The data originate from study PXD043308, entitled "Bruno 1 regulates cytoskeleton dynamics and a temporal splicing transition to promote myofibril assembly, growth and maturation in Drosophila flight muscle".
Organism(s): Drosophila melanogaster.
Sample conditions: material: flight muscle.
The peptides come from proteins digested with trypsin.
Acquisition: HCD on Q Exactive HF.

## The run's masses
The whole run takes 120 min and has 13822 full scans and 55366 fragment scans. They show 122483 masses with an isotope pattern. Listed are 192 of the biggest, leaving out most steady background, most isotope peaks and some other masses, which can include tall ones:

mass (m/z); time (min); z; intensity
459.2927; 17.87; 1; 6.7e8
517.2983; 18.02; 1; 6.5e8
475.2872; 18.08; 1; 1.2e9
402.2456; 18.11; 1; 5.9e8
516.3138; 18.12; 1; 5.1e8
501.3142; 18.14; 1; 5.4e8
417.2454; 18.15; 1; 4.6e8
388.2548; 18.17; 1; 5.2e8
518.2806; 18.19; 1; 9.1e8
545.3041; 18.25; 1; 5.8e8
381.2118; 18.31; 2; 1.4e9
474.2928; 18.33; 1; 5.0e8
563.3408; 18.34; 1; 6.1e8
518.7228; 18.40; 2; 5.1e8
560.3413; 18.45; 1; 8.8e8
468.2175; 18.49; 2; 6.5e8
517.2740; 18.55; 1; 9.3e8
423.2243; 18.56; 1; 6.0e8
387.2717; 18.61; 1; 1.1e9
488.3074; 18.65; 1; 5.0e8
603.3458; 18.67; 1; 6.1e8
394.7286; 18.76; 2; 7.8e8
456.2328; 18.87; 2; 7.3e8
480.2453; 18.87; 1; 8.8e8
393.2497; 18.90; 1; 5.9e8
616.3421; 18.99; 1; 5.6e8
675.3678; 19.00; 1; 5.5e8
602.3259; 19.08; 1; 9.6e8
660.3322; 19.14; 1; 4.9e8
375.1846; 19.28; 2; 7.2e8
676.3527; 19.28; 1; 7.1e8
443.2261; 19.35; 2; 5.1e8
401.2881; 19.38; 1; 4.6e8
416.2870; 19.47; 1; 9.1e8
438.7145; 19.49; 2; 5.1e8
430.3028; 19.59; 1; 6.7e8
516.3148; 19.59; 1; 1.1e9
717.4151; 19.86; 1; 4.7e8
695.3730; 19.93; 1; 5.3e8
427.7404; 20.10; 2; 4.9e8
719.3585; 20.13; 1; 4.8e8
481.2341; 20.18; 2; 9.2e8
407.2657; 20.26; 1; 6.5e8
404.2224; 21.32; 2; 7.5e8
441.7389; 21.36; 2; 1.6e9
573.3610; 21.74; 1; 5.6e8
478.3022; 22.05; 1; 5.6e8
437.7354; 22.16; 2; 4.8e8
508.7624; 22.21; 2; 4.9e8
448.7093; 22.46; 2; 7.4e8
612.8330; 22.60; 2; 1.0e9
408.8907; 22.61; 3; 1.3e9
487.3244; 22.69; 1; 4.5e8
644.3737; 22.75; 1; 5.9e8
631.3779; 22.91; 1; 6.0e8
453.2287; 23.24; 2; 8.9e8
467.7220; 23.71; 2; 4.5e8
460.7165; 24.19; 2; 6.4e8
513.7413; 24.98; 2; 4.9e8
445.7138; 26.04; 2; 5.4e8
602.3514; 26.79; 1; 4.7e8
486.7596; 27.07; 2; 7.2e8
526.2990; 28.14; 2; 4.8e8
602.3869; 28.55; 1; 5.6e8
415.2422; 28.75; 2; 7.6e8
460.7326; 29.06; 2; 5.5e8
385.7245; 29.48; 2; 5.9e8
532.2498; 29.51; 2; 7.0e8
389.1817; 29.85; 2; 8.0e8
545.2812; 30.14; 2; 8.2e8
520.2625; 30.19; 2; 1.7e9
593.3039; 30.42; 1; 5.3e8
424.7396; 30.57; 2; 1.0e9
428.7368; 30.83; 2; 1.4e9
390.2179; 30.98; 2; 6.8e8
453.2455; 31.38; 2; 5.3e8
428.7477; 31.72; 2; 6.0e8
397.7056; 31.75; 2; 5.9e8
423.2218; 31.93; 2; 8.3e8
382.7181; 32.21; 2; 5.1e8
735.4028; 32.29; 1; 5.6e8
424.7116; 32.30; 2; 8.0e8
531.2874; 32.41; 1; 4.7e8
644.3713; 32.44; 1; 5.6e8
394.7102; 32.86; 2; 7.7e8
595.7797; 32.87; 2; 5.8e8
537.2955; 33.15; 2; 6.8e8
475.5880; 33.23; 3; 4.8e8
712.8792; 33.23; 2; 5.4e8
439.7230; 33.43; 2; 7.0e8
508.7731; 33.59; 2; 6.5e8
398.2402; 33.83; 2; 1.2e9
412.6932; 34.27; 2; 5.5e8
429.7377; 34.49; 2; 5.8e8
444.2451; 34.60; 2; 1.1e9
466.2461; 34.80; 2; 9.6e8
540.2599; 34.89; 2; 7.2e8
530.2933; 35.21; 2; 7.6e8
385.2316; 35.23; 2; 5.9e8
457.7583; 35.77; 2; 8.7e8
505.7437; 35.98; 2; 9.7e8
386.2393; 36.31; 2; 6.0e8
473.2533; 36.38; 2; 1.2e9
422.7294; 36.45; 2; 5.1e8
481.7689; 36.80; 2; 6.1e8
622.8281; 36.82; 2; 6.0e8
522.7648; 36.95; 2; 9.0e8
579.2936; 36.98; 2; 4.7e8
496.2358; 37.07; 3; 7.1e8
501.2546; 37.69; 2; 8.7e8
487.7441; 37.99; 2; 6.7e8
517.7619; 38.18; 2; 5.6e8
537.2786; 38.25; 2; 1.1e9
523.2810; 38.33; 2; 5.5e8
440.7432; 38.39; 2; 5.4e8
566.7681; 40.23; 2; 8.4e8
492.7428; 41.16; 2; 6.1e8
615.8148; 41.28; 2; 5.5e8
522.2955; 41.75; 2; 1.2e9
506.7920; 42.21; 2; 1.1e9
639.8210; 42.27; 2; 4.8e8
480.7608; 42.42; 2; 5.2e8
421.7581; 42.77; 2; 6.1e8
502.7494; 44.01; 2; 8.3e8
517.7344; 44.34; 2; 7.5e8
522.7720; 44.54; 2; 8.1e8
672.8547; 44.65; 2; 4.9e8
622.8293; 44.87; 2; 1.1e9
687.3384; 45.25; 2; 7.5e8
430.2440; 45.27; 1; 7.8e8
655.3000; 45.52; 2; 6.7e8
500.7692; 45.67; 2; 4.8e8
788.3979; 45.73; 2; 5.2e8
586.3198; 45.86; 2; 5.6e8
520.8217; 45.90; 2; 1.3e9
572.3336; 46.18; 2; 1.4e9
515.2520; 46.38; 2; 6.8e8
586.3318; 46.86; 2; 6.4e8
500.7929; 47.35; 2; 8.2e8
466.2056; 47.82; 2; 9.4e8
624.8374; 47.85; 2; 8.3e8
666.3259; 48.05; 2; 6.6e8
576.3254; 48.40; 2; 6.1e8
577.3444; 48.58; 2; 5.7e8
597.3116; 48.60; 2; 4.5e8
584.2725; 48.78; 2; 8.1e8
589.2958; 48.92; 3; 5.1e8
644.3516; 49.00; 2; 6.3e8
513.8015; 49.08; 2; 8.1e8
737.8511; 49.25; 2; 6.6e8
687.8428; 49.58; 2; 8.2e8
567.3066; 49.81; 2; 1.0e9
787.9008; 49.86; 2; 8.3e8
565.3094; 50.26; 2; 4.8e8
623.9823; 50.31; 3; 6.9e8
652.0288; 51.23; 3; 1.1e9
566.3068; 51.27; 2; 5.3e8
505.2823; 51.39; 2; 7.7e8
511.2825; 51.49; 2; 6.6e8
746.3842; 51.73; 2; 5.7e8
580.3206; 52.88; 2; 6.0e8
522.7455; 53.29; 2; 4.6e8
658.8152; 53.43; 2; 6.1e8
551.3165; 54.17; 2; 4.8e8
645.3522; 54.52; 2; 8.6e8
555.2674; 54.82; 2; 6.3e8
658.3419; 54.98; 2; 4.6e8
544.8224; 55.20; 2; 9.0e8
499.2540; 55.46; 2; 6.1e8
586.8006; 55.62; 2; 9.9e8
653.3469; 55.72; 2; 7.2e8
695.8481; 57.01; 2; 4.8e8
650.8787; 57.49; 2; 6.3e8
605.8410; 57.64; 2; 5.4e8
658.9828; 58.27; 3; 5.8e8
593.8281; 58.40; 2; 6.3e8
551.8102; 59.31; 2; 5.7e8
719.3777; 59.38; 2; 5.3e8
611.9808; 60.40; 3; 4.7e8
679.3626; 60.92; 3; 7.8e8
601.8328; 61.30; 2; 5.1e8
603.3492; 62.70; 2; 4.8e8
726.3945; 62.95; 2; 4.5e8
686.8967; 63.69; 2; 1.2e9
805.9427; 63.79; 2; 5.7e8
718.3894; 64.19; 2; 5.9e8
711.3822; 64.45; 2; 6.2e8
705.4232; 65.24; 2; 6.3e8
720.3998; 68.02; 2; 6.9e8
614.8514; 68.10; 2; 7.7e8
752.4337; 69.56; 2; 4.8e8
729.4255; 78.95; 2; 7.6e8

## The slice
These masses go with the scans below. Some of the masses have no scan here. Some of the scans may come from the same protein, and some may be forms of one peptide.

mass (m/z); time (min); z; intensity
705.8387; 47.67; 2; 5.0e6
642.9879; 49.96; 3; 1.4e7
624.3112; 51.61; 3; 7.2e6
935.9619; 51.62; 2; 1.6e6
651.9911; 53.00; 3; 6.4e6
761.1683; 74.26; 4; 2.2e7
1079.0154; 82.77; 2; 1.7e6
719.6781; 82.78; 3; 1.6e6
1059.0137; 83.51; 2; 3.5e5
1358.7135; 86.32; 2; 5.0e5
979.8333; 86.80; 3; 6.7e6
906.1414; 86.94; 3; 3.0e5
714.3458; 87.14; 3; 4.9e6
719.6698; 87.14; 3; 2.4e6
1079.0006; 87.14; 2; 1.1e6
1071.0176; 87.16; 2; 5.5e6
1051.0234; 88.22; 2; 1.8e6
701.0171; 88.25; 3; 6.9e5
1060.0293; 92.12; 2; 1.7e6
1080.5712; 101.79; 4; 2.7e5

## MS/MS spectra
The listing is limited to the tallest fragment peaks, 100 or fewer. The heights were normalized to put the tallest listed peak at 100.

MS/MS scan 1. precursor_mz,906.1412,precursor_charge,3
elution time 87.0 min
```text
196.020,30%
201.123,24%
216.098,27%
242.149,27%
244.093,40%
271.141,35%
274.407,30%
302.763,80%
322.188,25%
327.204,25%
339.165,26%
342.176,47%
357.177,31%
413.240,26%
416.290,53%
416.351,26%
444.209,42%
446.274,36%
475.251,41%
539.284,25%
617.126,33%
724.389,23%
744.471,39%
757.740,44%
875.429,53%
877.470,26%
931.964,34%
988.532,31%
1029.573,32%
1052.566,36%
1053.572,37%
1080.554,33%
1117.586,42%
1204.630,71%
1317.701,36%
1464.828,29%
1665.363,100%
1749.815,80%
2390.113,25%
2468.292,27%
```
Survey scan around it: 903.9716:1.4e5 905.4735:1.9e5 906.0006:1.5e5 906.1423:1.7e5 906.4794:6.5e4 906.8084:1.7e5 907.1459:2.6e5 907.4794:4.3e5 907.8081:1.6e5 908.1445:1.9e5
Assignments: b2+ at 201.123, int(LQD) at 357.177, int(DIIA) at 413.240, b4+ at 444.209, y4+ at 446.274, b5-H2O+ at 539.284, b7-NH3+ at 724.389, y6+ at 744.471, y15++ at 875.429, y16++ at 931.964, y8+ at 988.532, y19++ at 1080.554, y9+ at 1117.586, y10+ at 1204.630, y11+ at 1317.701, y15+ at 1749.815
Top candidate: SLQDIIAILGMDELSEEDK(cam)LTVAR
Est. probability: 40%
Lower-ranked matches: none in contention

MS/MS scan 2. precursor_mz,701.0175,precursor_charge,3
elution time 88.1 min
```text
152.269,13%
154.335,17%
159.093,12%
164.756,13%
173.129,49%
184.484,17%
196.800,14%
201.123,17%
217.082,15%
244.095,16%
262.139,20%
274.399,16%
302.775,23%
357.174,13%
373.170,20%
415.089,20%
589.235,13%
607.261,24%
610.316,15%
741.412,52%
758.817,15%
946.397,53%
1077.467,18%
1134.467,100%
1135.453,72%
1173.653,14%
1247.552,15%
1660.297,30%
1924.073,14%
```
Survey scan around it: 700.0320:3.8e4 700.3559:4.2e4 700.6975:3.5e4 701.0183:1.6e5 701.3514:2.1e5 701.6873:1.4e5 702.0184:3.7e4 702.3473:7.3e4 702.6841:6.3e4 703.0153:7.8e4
Assignments: a2+ at 173.129, b2+ at 201.123, int(SE) at 217.082, int(QD) at 244.095, y2+ at 262.139, int(LQD) at 357.174, y3-H2O+ at 373.170, y5-H2O+ at 589.235, y5+ at 607.261, b7+ at 741.412, y8+ at 946.397, y10+ at 1134.467, y11+ at 1247.552
Top candidate: SLQDIIAILGMD(-h2o)ELSEEDK
Est. probability: 20%
Lower-ranked matches: SLQDIIAILGMDELSEE(-h2o)DK [5%]; SLQDIIAILGMDE(-h2o)LSEEDK [5%]
The peaks do not settle the modification site.

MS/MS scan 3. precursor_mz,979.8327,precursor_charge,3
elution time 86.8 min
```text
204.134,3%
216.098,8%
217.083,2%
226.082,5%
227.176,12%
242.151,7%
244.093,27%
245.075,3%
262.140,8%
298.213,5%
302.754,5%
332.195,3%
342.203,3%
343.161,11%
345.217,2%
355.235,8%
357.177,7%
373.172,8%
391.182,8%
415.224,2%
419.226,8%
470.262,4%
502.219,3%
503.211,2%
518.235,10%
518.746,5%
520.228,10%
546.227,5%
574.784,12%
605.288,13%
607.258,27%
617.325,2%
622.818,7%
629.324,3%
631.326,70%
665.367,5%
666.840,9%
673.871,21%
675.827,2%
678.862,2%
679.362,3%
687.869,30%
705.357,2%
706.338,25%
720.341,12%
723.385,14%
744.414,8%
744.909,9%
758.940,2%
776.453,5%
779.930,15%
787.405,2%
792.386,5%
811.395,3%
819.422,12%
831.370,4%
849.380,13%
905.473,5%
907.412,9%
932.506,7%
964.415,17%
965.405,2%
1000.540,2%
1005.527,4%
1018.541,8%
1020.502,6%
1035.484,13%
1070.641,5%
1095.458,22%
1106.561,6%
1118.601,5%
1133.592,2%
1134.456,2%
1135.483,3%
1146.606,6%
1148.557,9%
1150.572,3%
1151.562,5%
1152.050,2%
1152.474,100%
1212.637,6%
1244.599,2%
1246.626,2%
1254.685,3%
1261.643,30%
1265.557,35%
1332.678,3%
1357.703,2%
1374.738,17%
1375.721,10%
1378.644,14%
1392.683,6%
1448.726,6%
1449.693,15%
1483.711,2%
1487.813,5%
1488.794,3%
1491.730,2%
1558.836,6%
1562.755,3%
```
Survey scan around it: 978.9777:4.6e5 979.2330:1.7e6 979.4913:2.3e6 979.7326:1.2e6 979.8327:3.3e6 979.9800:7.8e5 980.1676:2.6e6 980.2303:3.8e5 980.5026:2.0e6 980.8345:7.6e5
Assignments: b2+ at 227.176, y2+ at 262.140, int(IIA) at 298.213, int(DII) at 342.203, b3+ at 355.235, int(LQD) at 357.177, y3-H2O+ at 373.172, y3+ at 391.182, b4+ at 470.262, y4-H2O+ at 502.219, y4+ at 520.228, y5+ at 607.258, b10-H2O++ at 622.818, b11-H2O++ at 679.362, y6+ at 720.341, b12++ at 744.909, b6+ at 819.422, y7-H2O+ at 831.370, y7+ at 849.380, y8+ at 964.415, y9+ at 1095.458, y10-H2O+ at 1134.456, y10+ at 1152.474, y11+ at 1265.557, b11-H2O+ at 1357.703, b11+ at 1375.721, y12+ at 1378.644, y13+ at 1449.693, b12+ at 1488.794, y14+ at 1562.755
Top candidate: ILQDYK(cm)SLQDIIAILGMDELSEEDK
Est. probability: 70%
Lower-ranked matches: none in contention

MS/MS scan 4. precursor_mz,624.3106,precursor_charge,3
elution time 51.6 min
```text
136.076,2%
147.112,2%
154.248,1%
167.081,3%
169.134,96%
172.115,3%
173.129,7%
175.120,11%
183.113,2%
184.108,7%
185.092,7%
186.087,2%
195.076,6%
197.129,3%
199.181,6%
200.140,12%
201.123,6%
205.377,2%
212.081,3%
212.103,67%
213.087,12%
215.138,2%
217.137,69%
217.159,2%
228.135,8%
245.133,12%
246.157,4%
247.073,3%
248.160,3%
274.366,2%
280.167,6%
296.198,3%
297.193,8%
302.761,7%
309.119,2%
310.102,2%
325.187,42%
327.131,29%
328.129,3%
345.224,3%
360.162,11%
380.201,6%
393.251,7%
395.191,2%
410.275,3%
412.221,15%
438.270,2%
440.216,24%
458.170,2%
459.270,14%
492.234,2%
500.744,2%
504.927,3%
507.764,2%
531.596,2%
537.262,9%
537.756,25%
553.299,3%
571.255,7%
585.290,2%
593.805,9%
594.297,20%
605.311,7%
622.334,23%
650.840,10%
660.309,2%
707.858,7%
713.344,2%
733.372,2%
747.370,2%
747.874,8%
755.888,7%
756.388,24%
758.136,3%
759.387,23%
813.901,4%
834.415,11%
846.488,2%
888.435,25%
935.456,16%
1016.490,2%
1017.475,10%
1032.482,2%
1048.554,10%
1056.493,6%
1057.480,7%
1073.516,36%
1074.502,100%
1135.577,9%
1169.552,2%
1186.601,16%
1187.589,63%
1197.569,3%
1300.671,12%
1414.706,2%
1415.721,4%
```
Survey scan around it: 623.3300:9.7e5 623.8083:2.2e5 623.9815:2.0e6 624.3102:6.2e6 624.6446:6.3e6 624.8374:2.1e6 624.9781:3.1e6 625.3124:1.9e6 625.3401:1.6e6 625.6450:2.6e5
Assignments: Imm-Y at 136.076, y1+ at 175.120, int(PN-CO) at 184.108, int(DP-CO) at 185.092, int(NI-CO) at 200.140, int(PN) at 212.103, int(DP) at 213.087, a2+ at 217.137, int(NI) at 228.135, b2+ at 245.133, y2+ at 246.157, int(PNI) at 325.187, int(DPN) at 327.131, y3+ at 345.224, b3+ at 360.162, y6++ at 380.201, int(PNII) at 438.270, int(DPNI) at 440.216, int(MDPN) at 458.170, y4+ at 459.270, y9++ at 537.756, b5+ at 571.255, y10-H2O++ at 585.290, y10++ at 594.297, y5-NH3+ at 605.311, y5+ at 622.334, y11++ at 650.840, y12++ at 707.858, y13-NH3++ at 747.874, y13++ at 756.388, y6+ at 759.387, y14++ at 813.901, y7+ at 888.435, y8+ at 1017.475, y9-H2O+ at 1056.493, y9-NH3+ at 1057.480, y9+ at 1074.502, y10+ at 1187.589, y11+ at 1300.671, y12+ at 1414.706, y12+ iso1 at 1415.721
Top candidate: IMDPNIIGQ(deam)EHYNVAR
Est. probability: 98%
Lower-ranked matches: none in contention

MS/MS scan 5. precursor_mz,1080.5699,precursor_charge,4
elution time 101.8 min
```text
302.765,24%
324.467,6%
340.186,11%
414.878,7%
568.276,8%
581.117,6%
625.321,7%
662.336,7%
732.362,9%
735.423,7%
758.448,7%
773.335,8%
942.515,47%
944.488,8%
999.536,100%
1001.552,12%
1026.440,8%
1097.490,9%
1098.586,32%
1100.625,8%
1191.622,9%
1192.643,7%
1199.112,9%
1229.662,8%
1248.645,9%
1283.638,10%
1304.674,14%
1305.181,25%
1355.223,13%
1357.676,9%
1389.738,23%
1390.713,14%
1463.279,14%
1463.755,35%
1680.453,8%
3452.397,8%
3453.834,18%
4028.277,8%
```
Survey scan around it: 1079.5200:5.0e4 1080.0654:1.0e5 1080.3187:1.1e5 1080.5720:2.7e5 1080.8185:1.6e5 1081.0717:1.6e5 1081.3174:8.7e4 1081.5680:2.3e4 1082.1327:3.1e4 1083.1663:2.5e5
Assignments: int(PLE) at 340.186, y8+ at 942.515, y9+ at 999.536, y10+ at 1098.586, b22++ at 1191.622, y11+ at 1229.662, b24++ at 1304.674, b24++ iso1 at 1305.181, b26++ at 1389.738, b27++ at 1463.279
Top candidate: LVPLEQTIKGFSAILAGDYDHLPEVAFYMVGPIEEVVEK with an M+2 precursor
Est. probability: 60%
Lower-ranked matches: none in contention

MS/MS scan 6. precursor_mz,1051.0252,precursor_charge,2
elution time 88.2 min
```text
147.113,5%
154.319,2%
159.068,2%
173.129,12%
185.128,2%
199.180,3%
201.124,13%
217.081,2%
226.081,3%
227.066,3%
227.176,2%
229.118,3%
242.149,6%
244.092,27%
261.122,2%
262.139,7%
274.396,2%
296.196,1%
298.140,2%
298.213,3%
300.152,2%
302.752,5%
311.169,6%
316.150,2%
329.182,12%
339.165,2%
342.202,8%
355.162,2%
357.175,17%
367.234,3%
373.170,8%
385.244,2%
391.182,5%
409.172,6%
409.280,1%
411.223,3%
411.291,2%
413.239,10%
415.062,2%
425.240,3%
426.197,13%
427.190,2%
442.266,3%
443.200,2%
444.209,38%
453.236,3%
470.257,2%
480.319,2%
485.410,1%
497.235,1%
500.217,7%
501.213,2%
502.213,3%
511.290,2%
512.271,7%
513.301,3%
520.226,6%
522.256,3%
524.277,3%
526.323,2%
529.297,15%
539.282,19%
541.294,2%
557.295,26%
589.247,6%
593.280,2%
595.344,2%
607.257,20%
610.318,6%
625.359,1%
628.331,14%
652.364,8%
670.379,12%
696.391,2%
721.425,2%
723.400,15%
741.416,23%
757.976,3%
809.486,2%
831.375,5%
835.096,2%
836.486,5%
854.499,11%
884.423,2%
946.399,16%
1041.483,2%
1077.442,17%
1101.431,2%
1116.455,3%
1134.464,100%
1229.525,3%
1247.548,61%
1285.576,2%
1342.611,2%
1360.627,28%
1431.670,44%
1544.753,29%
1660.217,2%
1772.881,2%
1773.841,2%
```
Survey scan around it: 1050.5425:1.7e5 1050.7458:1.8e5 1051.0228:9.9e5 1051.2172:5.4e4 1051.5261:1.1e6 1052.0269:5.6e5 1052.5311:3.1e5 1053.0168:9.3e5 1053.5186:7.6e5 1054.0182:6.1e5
Assignments: y1+ at 147.113, a2+ at 173.129, int(IA) at 185.128, int(II-CO) at 199.180, b2+ at 201.124, int(SE) at 217.081, int(DE(-h2o)) at 227.066, int(II) at 227.176, int(DI) at 229.118, int(LQ) at 242.149, int(QD) at 244.092, y2+ at 262.139, int(IIA) at 298.213, b3-H2O+ at 311.169, b3+ at 329.182, int(DII) at 342.202, int(LQD) at 357.175, y3-H2O+ at 373.170, y3+ at 391.182, int(DIIA) at 413.239, b4-H2O+ at 426.197, b4+ at 444.209, y4-H2O+ at 502.213, y4+ at 520.226, a5+ at 529.297, b5-H2O+ at 539.282, b5+ at 557.295, y5-H2O+ at 589.247, y5+ at 607.257, b6-H2O+ at 652.364, b6+ at 670.379, b7-H2O+ at 723.400, b7+ at 741.416, y7+ at 831.375, b8-H2O+ at 836.486, b8+ at 854.499, y8+ at 946.399, y9+ at 1077.442, y10-H2O+ at 1116.455, y10+ at 1134.464, y11+ at 1247.548, y12-H2O+ at 1342.611, y12+ at 1360.627, y13+ at 1431.670, y14+ at 1544.753
Top candidate: SLQDIIAILGMDE(-h2o)LSEEDK
Est. probability: 45%
Lower-ranked matches: SLQDIIAILGMD(-h2o)ELSEEDK [40%]
The peaks do not settle the modification site.

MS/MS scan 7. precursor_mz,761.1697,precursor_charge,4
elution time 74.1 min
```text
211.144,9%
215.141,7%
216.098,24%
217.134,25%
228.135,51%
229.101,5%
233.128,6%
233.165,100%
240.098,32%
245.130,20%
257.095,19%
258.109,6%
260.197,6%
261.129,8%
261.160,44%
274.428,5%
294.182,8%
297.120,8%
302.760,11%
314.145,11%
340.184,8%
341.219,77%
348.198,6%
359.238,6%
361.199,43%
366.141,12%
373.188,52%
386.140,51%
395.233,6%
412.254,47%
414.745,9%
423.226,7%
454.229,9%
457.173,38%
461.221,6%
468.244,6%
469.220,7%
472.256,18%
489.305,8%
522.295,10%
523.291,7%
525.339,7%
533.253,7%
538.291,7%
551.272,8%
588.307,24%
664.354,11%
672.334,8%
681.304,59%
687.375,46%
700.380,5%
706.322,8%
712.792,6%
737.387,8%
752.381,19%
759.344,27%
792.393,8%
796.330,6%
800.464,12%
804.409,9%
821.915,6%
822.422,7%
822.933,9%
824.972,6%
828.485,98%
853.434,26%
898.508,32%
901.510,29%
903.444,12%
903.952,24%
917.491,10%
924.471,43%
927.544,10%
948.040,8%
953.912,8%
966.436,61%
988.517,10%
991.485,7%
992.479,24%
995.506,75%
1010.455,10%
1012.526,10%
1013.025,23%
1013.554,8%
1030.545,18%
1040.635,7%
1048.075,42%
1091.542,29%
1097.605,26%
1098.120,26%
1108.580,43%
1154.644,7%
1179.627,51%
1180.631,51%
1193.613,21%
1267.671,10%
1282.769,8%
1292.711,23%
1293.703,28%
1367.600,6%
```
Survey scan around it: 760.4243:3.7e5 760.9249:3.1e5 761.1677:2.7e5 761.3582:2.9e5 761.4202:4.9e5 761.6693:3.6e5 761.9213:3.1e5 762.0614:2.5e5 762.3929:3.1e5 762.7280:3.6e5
Assignments: a2+ at 233.165, y2+ at 260.197, b2+ at 261.160, b3+ at 348.198, y7++ at 414.745, y4+ at 489.305, y15++ at 824.972, y7+ at 828.485, y16++ at 898.508, y8+ at 927.544, y17++ at 948.040, y9+ at 1040.635, y19++ at 1048.075, y20++ at 1097.605, y11+ at 1282.769
Top candidate: FLSQPFQVAEVFTGHAGK(cam)LVPLEQTIK
Est. probability: 65%
Lower-ranked matches: FLSQPFQVAEVFTGH(cam)AGKLVPLEQTIK [5%]
The peaks do not settle the modification site.

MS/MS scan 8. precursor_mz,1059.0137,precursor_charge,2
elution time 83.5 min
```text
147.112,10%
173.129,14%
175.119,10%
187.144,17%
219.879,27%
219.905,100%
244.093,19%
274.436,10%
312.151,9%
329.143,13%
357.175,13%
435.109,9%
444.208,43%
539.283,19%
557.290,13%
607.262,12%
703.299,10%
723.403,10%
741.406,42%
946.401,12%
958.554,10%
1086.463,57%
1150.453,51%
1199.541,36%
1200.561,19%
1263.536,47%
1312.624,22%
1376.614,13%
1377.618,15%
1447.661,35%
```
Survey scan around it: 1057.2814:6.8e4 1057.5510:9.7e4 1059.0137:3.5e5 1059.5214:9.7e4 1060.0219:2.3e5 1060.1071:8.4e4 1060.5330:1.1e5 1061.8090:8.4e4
Assignments: y1+ at 147.112, a2+ at 173.129, int(QD) at 244.093, b3-NH3+ at 312.151, int(LQD) at 357.175, b4+ at 444.208, b5-H2O+ at 539.283, b5+ at 557.290, y5+ at 607.262, b7-H2O+ at 723.403, b7+ at 741.406, y8+ at 946.401, y10+ at 1150.453, y11-CH4SO+ at 1199.541, y11+ at 1263.536, y12-CH4SO+ at 1312.624, y12+ at 1376.614, y12+ iso1 at 1377.618, y13+ at 1447.661
Top candidate: SLQDIIAILGM(ox)D(-h2o)ELSEEDK
Est. probability: 65%
Lower-ranked matches: SLQDIIAILGM(ox)DE(-h2o)LSEEDK [20%]
The peaks do not settle the modification site.

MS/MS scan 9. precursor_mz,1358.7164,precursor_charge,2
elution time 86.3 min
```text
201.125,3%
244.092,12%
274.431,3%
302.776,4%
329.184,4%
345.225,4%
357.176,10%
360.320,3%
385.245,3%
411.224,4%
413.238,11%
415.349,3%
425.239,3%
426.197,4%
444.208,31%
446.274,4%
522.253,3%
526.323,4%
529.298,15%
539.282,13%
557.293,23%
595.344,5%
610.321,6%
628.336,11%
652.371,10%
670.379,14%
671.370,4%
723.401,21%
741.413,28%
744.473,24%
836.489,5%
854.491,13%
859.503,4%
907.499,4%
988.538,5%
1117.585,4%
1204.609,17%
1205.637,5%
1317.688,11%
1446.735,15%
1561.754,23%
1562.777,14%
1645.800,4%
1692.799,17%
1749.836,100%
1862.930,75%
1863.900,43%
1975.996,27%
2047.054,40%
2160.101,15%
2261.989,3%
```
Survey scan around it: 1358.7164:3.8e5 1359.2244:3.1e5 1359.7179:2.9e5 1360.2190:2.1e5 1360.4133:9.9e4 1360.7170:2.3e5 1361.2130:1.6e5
Assignments: b2+ at 201.125, int(QD) at 244.092, b3+ at 329.184, y3+ at 345.225, int(LQD) at 357.176, int(LTVA) at 385.245, int(DIIA) at 413.238, b4-H2O+ at 426.197, b4+ at 444.208, y4+ at 446.274, a5+ at 529.298, b5-H2O+ at 539.282, b5+ at 557.293, b6-H2O+ at 652.371, b6+ at 670.379, b7-H2O+ at 723.401, b7+ at 741.413, y6+ at 744.473, b8-H2O+ at 836.489, b8+ at 854.491, y7+ at 859.503, y8+ at 988.538, y9+ at 1117.585, y10+ at 1204.609, y11+ at 1317.688, y12+ at 1446.735, y13+ at 1561.754, y14+ at 1692.799, y15+ at 1749.836, y16+ at 1862.930, y17+ at 1975.996, y18+ at 2047.054, y19+ at 2160.101
Top candidate: SLQDIIAILGMDELSEEDK(cam)LTVAR
Est. probability: 75%
Lower-ranked matches: none in contention

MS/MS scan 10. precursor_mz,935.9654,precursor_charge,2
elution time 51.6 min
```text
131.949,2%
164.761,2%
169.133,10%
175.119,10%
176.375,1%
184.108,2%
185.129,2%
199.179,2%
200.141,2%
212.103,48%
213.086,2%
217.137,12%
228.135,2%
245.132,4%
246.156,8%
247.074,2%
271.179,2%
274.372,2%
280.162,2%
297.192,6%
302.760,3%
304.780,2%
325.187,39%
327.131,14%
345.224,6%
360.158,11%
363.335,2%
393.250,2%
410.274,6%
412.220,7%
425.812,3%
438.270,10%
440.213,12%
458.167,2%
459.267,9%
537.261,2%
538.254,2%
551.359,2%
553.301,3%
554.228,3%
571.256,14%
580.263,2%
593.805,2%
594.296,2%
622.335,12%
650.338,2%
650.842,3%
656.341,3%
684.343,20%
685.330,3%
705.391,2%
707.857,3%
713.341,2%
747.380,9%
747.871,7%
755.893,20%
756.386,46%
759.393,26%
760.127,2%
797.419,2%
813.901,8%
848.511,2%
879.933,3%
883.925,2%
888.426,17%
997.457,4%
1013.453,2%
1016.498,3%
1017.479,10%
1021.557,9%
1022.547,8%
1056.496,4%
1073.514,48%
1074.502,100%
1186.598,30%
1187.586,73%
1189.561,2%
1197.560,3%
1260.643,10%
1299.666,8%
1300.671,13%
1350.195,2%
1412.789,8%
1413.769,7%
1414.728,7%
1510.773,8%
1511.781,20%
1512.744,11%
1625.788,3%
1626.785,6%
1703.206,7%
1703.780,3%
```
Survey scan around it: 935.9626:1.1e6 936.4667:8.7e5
The same neutral mass as scan 4, in a different charge state and at about the same time. Recurring here: scan 4's y10+, y10++, y11+, y11++, y12+, y12++, y13++ and y14++.
Assignments: y1+ at 175.119, int(PN-CO) at 184.108, int(NI-CO) at 200.141, int(PN) at 212.103, int(DP) at 213.086, a2+ at 217.137, int(NI) at 228.135, b2+ at 245.132, y2+ at 246.156, int(MD) at 247.074, int(PNI) at 325.187, int(DPN) at 327.131, y3+ at 345.224, b3+ at 360.158, int(PNII) at 438.270, int(DPNI) at 440.213, y4+ at 459.267, b5-NH3+ at 554.228, b5+ at 571.256, y10++ at 594.296, y5+ at 622.335, y11++ at 650.842, a6+ at 656.341, b6+ at 684.343, y12++ at 707.857, y13-H2O++ at 747.380, y13-NH3++ at 747.871, y13++ at 756.386, y6+ at 759.393, b7+ at 797.419, y14++ at 813.901, y7+ at 888.426, y8+ at 1017.479, y9-H2O+ at 1056.496, y9+ at 1074.502, y10+ at 1187.586, y11+ at 1300.671, y12+ at 1414.728, y13+ at 1511.781, b14+ at 1625.788, y14+ at 1626.785
Top candidate: IMDPNIIGQ(deam)EHYNVAR
Est. probability: 98%
Lower-ranked matches: none in contention

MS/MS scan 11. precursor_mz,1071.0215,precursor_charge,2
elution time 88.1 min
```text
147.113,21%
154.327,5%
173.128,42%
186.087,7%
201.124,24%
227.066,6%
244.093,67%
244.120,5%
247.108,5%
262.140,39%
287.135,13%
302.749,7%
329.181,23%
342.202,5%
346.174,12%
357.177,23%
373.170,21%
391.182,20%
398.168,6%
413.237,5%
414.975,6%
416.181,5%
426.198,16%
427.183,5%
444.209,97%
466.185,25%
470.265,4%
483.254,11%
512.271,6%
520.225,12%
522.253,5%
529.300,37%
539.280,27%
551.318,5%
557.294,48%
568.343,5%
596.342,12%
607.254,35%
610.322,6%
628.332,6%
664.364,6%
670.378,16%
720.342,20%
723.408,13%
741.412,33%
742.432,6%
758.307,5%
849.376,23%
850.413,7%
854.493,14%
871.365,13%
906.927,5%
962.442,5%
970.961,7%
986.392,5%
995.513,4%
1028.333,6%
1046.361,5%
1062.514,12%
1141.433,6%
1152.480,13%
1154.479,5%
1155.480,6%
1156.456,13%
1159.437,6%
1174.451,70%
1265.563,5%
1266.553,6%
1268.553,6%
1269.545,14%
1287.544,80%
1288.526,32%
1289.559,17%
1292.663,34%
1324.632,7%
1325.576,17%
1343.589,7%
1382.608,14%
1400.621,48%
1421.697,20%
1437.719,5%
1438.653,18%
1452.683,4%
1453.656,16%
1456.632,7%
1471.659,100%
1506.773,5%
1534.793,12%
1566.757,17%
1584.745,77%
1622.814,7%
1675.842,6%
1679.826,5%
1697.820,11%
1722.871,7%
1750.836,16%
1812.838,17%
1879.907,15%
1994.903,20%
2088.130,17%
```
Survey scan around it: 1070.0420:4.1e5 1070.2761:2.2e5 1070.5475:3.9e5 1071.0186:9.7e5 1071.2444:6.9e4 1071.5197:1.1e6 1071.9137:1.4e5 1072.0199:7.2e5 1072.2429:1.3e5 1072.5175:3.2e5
Assignments: y1+ at 147.113, a2+ at 173.128, b2+ at 201.124, int(QD) at 244.093, y2+ at 262.140, b3+ at 329.181, int(DII) at 342.202, int(LQD) at 357.177, y3-H2O+ at 373.170, y3+ at 391.182, int(DIIA) at 413.237, b4-H2O+ at 426.198, b4-NH3+ at 427.183, b4+ at 444.209, y4+ at 520.225, a5+ at 529.300, b5-H2O+ at 539.280, b5+ at 557.294, y5+ at 607.254, b6+ at 670.378, y6+ at 720.342, b7-H2O+ at 723.408, b7+ at 741.412, y7+ at 849.376, b8+ at 854.493, y16++ at 906.927, y17-NH3++ at 962.442, y17++ at 970.961, y8+ at 986.392, p-NH3++ at 1062.514, y10-H2O+ at 1156.456, y10+ at 1174.451, y11-H2O+ at 1269.545, y11+ at 1287.544, b12+ at 1292.663, y12-H2O+ at 1382.608, y12+ at 1400.621, b13+ at 1421.697, y13-H2O+ at 1453.656, y13+ at 1471.659, b14+ at 1534.793, y14-H2O+ at 1566.757, y14+ at 1584.745, y15-H2O+ at 1679.826, y15+ at 1697.820, b16+ at 1750.836, y16+ at 1812.838, b17+ at 1879.907, b18+ at 1994.903
Top candidate: SLQDIIAILGMDELSEEDK plus a sodium ion in place of a proton (+21.982 Da), site not determined
Est. probability: 90%
Lower-ranked matches: none in contention

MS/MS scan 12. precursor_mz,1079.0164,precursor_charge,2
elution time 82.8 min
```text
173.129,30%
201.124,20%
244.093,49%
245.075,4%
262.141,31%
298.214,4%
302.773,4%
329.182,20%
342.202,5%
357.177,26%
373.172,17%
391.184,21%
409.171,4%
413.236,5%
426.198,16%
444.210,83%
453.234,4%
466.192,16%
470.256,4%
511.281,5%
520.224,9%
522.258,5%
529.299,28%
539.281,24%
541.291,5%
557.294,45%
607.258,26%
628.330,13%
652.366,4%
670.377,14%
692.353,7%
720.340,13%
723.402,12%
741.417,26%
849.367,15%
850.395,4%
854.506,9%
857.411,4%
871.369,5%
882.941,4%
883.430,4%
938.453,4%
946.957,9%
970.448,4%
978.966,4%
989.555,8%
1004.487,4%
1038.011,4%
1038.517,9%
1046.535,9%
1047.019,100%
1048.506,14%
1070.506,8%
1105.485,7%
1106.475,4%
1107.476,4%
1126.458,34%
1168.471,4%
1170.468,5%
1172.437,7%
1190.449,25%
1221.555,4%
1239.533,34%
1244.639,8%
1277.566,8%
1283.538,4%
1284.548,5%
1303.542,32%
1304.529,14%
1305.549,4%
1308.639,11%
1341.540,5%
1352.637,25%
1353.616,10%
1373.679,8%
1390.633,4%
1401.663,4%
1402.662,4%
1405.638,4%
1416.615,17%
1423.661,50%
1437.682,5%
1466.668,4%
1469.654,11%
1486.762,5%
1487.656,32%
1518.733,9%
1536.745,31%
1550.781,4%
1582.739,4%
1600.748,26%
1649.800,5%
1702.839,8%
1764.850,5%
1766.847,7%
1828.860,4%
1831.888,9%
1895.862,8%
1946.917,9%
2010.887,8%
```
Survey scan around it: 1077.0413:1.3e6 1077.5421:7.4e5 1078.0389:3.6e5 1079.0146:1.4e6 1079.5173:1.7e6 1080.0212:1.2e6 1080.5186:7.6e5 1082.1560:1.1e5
Compared with scan 11, the neutral mass is about 15.99 Da heavier. Shared peaks include scan 11's b6+, b7+, b8+, y2+, y3+, y4+, y5+ and y6+. Moved by the same mass: scan 11's b12+ to 1308.639, b13+ to 1437.682, b14+ to 1550.781, b16+ to 1766.847, b17+ to 1895.862.
Assignments: a2+ at 173.129, b2+ at 201.124, int(QD) at 244.093, int(ED) at 245.075, y2+ at 262.141, int(IIA) at 298.214, b3+ at 329.182, int(DII) at 342.202, int(LQD) at 357.177, y3-H2O+ at 373.172, y3+ at 391.184, b4-H2O+ at 426.198, b4+ at 444.210, y4+ at 520.224, a5+ at 529.299, b5-H2O+ at 539.281, b5+ at 557.294, y5+ at 607.258, b6-H2O+ at 652.366, b6+ at 670.377, y6+ at 720.340, b7-H2O+ at 723.402, b7+ at 741.417, b8+ at 854.506, y15++ at 857.411, y17-CH4SO++ at 946.957, y17-NH3++ at 970.448, y17++ at 978.966, p-CH4SO++ at 1047.019, p-NH3++ at 1070.506, y10-CH4SO+ at 1126.458, y10-H2O+ at 1172.437, y10+ at 1190.449, y11-CH4SO+ at 1239.533, y11+ at 1303.542, b12+ at 1308.639, y12+ at 1416.615, y13-CH4SO+ at 1423.661, b13+ at 1437.682, y13-H2O+ at 1469.654, y13+ at 1487.656, y14-CH4SO+ at 1536.745, b14+ at 1550.781, y14-H2O+ at 1582.739, y14+ at 1600.748, y16-CH4SO+ at 1764.850, b16+ at 1766.847, y16+ at 1828.860, b17-CH4SO+ at 1831.888, b17+ at 1895.862, b18-CH4SO+ at 1946.917, b18+ at 2010.887
Top candidate: SLQDIIAILGM(ox)DELSEEDK with a sodium ion in place of a proton (+21.982 Da) (unlocalised)
Est. probability: 90%
Lower-ranked matches: none in contention

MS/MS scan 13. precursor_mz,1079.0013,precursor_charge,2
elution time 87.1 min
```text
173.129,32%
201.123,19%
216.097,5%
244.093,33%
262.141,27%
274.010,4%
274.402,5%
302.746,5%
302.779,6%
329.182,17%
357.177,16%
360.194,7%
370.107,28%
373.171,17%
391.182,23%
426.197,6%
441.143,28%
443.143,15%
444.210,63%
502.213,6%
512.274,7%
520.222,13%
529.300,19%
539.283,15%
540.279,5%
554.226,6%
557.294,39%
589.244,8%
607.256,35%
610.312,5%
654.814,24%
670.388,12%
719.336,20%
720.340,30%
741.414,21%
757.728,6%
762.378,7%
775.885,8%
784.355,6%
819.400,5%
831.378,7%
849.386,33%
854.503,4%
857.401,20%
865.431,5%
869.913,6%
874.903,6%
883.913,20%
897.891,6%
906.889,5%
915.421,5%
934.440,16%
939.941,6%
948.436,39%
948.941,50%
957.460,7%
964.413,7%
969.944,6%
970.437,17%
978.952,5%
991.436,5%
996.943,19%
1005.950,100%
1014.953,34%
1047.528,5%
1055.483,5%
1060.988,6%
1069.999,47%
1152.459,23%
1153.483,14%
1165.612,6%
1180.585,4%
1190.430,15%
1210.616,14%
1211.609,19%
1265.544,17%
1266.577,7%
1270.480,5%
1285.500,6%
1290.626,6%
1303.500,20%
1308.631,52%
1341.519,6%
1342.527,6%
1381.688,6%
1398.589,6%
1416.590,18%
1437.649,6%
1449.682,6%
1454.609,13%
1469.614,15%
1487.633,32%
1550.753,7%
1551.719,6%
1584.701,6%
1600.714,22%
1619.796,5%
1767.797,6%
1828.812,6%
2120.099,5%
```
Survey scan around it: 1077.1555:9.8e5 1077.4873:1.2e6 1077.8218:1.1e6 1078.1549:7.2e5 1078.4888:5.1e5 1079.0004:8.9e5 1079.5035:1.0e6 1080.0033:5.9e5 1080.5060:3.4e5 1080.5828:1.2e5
Relative to scan 11, this peptide measures about 15.96 Da heavier. Shared peaks include that scan's b7+, b8+, y2+, y3+, y4+, y5+, y6+ and y7+. Moved by the same mass: scan 11's b12+ to 1308.631, b13+ to 1437.649, b14+ to 1550.753, y10+ to 1190.430, y11+ to 1303.500.
Assignments: a2+ at 173.129, b2+ at 201.123, int(QD-CO) at 216.097, int(QD) at 244.093, y2+ at 262.141, b3+ at 329.182, int(LQD) at 357.177, y3-H2O+ at 373.171, y3+ at 391.182, b4-H2O+ at 426.197, b4+ at 444.210, y4-H2O+ at 502.213, y4+ at 520.222, a5+ at 529.300, b5-H2O+ at 539.283, b5+ at 557.294, y5-H2O+ at 589.244, y5+ at 607.256, b6+ at 670.388, y6+ at 720.340, b7+ at 741.414, y7-H2O+ at 831.378, y7+ at 849.386, b8+ at 854.503, y15++ at 857.401, y17-H2O++ at 969.944, y17-NH3++ at 970.437, y17++ at 978.952, p-H2O++ at 1069.999, y10+ at 1190.430, y11-H2O+ at 1285.500, b12-H2O+ at 1290.626, y11+ at 1303.500, b12+ at 1308.631, y12-H2O+ at 1398.589, y12+ at 1416.590, b13+ at 1437.649, y13-H2O+ at 1469.614, y13+ at 1487.633, b14+ at 1550.753, y14+ at 1600.714, b15-H2O+ at 1619.796, y16+ at 1828.812
Top candidate: SLQDIIAILGMDELSEEDK + a calcium ion in place of two protons (+37.947 Da) (site open)
Est. probability: 90%
Lower-ranked matches: none in contention

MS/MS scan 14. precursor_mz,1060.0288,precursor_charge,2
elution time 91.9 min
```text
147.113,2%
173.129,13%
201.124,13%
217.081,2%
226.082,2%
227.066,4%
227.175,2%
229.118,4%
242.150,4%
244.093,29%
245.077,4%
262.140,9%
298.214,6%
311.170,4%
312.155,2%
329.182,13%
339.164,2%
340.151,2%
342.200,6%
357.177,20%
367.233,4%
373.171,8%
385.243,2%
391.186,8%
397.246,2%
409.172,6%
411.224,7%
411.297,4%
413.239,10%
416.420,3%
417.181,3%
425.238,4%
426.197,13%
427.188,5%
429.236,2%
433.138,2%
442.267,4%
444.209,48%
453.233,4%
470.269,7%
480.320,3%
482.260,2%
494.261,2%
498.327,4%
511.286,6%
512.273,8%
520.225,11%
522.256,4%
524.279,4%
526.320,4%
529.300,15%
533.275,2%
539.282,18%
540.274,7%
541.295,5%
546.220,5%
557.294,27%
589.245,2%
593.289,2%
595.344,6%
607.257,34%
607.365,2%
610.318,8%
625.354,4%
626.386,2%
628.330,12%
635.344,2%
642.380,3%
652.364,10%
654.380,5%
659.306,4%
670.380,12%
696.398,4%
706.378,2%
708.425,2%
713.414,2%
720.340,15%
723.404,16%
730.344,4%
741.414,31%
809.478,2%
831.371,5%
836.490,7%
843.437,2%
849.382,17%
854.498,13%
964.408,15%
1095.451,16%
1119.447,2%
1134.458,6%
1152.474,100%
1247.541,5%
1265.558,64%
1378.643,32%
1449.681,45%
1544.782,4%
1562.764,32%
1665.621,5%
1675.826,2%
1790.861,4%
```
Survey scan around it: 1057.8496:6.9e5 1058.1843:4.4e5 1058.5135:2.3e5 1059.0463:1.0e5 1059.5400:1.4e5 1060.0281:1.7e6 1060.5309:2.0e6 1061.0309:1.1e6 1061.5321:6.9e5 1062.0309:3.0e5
Against scan 11, the neutral mass is about 21.99 Da lighter. The peaks in common include scan 11's b8+, y1+, y2+, y3+, y4+, y5+, y6+ and y7+. Shifted by that mass: scan 11's y8+ to 964.408, y10+ to 1152.474, y11+ to 1265.558, y12+ to 1378.643, y13+ to 1449.681.
Assignments: y1+ at 147.113, a2+ at 173.129, b2+ at 201.124, int(SE) at 217.081, int(DE-H2O) at 227.066, int(II) at 227.175, int(DI) at 229.118, int(LQ) at 242.150, int(QD) at 244.093, int(DE) at 245.077, y2+ at 262.140, int(IIA) at 298.214, b3-H2O+ at 311.170, b3-NH3+ at 312.155, b3+ at 329.182, int(DII) at 342.200, int(LQD) at 357.177, y3-H2O+ at 373.171, y3+ at 391.186, int(IIAI) at 411.297, int(DIIA) at 413.239, int(LGMD) at 417.181, b4-H2O+ at 426.197, int(GMDE) at 433.138, b4+ at 444.209, y4+ at 520.225, a5+ at 529.300, b5-H2O+ at 539.282, b5+ at 557.294, y5-H2O+ at 589.245, y5+ at 607.257, a6+ at 642.380, b6-H2O+ at 652.364, b6+ at 670.380, a7+ at 713.414, y6+ at 720.340, b7-H2O+ at 723.404, b7+ at 741.414, y7-H2O+ at 831.371, b8-H2O+ at 836.490, y7+ at 849.382, b8+ at 854.498, y8+ at 964.408, y9+ at 1095.451, y10-H2O+ at 1134.458, y10+ at 1152.474, y11-H2O+ at 1247.541, y11+ at 1265.558, y12+ at 1378.643, y13+ at 1449.681, y14+ at 1562.764, y16+ at 1790.861
Top candidate: SLQDIIAILGMDELSEEDK
Est. probability: 99%
Lower-ranked matches: none in contention

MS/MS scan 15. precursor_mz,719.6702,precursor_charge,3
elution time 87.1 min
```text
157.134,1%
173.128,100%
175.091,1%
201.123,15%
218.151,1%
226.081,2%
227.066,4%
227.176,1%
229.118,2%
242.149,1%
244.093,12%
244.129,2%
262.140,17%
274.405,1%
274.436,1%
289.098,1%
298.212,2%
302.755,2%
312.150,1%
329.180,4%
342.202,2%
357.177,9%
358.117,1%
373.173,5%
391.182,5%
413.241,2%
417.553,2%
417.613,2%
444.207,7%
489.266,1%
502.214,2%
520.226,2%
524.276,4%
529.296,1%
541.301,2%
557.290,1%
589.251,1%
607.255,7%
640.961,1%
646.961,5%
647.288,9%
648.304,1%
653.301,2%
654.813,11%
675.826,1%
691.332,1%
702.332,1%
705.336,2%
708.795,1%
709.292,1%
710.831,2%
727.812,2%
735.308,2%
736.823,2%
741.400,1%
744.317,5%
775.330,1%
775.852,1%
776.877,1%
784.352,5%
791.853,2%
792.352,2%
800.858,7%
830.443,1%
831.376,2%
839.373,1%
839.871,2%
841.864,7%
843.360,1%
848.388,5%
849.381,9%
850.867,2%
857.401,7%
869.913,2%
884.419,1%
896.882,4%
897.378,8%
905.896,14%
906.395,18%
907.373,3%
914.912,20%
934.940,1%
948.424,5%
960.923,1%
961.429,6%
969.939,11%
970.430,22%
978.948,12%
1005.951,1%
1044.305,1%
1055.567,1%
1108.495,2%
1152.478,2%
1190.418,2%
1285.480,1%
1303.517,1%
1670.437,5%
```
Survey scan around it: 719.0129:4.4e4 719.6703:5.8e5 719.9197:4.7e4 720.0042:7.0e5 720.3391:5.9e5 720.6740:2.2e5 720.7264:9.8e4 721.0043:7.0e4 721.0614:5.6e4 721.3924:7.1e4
Same neutral mass as scan 13, in a different charge state and at about the same time. The peaks in common include scan 13's y3+, y4+, y5+, y7+, y10+, y11+, y15++ and y17++.
Assignments: a2+ at 173.128, b2+ at 201.123, int(II) at 227.176, int(DI) at 229.118, int(LQ) at 242.149, int(QD) at 244.093, y2-H2O+ at 244.129, y2+ at 262.140, int(IIA) at 298.212, b3-NH3+ at 312.150, b3+ at 329.180, int(DII) at 342.202, int(LQD) at 357.177, y3-H2O+ at 373.173, y3+ at 391.182, int(DIIA) at 413.241, b4+ at 444.207, y4-H2O+ at 502.214, y4+ at 520.226, a5+ at 529.296, b5+ at 557.290, y5-H2O+ at 589.251, y5+ at 607.255, y6-H2O+ at 702.332, y12++ at 708.795, y12++ iso1 at 709.292, y13-H2O++ at 735.308, y13++ at 744.317, y14-H2O++ at 791.853, y14-NH3++ at 792.352, y14++ at 800.858, y7-H2O+ at 831.376, y15-H2O++ at 848.388, y7+ at 849.381, y15++ at 857.401, y16-H2O++ at 905.896, y16-NH3++ at 906.395, y16++ at 914.912, y17-H2O++ at 969.939, y17-NH3++ at 970.430, y17++ at 978.948, y10+ at 1190.418, y11-H2O+ at 1285.480, y11+ at 1303.517
Top candidate: SLQDIIAILGMDELSEEDK with a calcium ion in place of two protons (+37.947 Da) (unlocalised)
Est. probability: 90%
Lower-ranked matches: none in contention

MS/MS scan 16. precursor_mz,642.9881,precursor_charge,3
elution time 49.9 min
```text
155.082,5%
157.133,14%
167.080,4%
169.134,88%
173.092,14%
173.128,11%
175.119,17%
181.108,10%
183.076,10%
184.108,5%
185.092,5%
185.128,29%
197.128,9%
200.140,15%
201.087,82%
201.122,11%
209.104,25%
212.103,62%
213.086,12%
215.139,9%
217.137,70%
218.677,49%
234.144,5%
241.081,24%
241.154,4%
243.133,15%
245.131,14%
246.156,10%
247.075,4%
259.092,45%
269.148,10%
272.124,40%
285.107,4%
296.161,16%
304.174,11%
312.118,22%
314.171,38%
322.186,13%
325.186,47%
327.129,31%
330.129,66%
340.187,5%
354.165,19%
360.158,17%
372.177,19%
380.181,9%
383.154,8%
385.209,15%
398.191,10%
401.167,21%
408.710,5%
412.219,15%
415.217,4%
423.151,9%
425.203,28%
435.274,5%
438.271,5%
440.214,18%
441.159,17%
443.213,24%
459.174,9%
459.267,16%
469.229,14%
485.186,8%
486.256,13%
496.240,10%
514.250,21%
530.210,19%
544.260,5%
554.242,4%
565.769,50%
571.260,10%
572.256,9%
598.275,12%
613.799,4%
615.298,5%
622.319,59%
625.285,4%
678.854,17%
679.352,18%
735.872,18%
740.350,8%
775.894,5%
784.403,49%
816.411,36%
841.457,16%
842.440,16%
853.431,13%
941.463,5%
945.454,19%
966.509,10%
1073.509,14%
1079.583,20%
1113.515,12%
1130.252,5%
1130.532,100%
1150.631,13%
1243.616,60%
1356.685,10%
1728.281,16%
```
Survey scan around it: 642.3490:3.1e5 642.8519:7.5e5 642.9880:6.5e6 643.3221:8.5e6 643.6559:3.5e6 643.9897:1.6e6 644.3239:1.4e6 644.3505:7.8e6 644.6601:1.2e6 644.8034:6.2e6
Relative to scan 10, this peptide measures about 56.03 Da heavier. Shared peaks include that scan's b2+, b3+, b5+, y1+, y2+ and y4+. Moved by the same mass, divided by the ion's charge: that scan's y8+ to 1073.509, y9+ to 1130.532, y10+ to 1243.616, y11+ to 1356.685, y11++ to 678.854.
Assignments: y1+ at 175.119, a2+ at 217.137, b2+ at 245.131, y2+ at 246.156, int(PNI) at 325.186, int(DPN) at 327.129, b3+ at 360.158, y6++ at 408.710, int(PNII) at 438.271, int(DPNI) at 440.214, y4+ at 459.267, y9++ at 565.769, b5+ at 571.260, y10-NH3++ at 613.799, y11++ at 678.854, y11++ iso1 at 679.352, y12++ at 735.872, y13-NH3++ at 775.894, y13++ at 784.403, y6+ at 816.411, y7+ at 945.454, y8+ at 1073.509, y9-NH3+ at 1113.515, y9+ at 1130.532, y10+ at 1243.616, y11+ at 1356.685
Top candidate: IMDPNIIGQEH(cam)YNVAR
Est. probability: 55%
Lower-ranked matches: none in contention

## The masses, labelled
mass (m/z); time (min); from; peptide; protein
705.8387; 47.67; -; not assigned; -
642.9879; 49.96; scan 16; IMDPNIIGQEH(cam)YNVAR (uncertain); ATPsynbeta, if the peptide is right
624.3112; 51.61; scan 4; IMDPNIIGQ(deam)EHYNVAR; ATPsynbeta
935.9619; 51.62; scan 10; IMDPNIIGQ(deam)EHYNVAR; ATPsynbeta
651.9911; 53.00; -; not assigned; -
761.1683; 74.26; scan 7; FLSQPFQVAEVFTGHAGK(cam)LVPLEQTIK (uncertain); ATPsynbeta, if the peptide is right
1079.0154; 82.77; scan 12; SLQDIIAILGM(ox)DELSEEDK plus a sodium ion in place of a proton (+21.982 Da), site not determined; ATPsynbeta
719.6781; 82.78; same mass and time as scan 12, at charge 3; SLQDIIAILGM(ox)DELSEEDK and a sodium ion in place of a proton (+21.982 Da), position not fixed by the fragments; ATPsynbeta
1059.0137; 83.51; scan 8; SLQDIIAILGM(ox)D(-h2o)ELSEEDK (site uncertain); ATPsynbeta
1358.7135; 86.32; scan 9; SLQDIIAILGMDELSEEDK(cam)LTVAR (uncertain); ATPsynbeta, if the peptide is right
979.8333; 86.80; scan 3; ILQDYK(cm)SLQDIIAILGMDELSEEDK (uncertain); ATPsynbeta, if the peptide is right
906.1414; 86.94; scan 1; SLQDIIAILGMDELSEEDK(cam)LTVAR (only a guess); ATPsynbeta, if the peptide is right
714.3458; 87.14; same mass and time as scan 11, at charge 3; SLQDIIAILGMDELSEEDK plus a sodium ion in place of a proton (+21.982 Da), site not determined; ATPsynbeta
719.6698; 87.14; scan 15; SLQDIIAILGMDELSEEDK + a calcium ion in place of two protons (+37.947 Da) (site open); ATPsynbeta
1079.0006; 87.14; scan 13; SLQDIIAILGMDELSEEDK, carrying a calcium ion in place of two protons (+37.947 Da) at an undetermined site; ATPsynbeta
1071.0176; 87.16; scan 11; SLQDIIAILGMDELSEEDK with a sodium ion in place of a proton (+21.982 Da) (unlocalised); ATPsynbeta
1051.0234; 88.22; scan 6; SLQDIIAILGMDE(-h2o)LSEEDK (site uncertain); ATPsynbeta
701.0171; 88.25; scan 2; SLQDIIAILGMD(-h2o)ELSEEDK (only a guess); ATPsynbeta, if the peptide is right
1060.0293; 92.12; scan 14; SLQDIIAILGMDELSEEDK; ATPsynbeta
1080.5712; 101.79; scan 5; LVPLEQTIKGFSAILAGDYDHLPEVAFYMVGPIEEVVEK with an M+2 precursor (uncertain); ATPsynbeta, if the peptide is right

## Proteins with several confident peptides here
- Scans 4, 6, 8, 10, 11, 12, 13, 14 and 15: 2 peptides of ATP synthase subunit beta, mitochondrial (ATPsynbeta, Q05825). These scans cover residues 384-399 and 410-428 of its 505 residues. Scans 1, 2, 3, 5, 7, 9 and 16 may belong here too.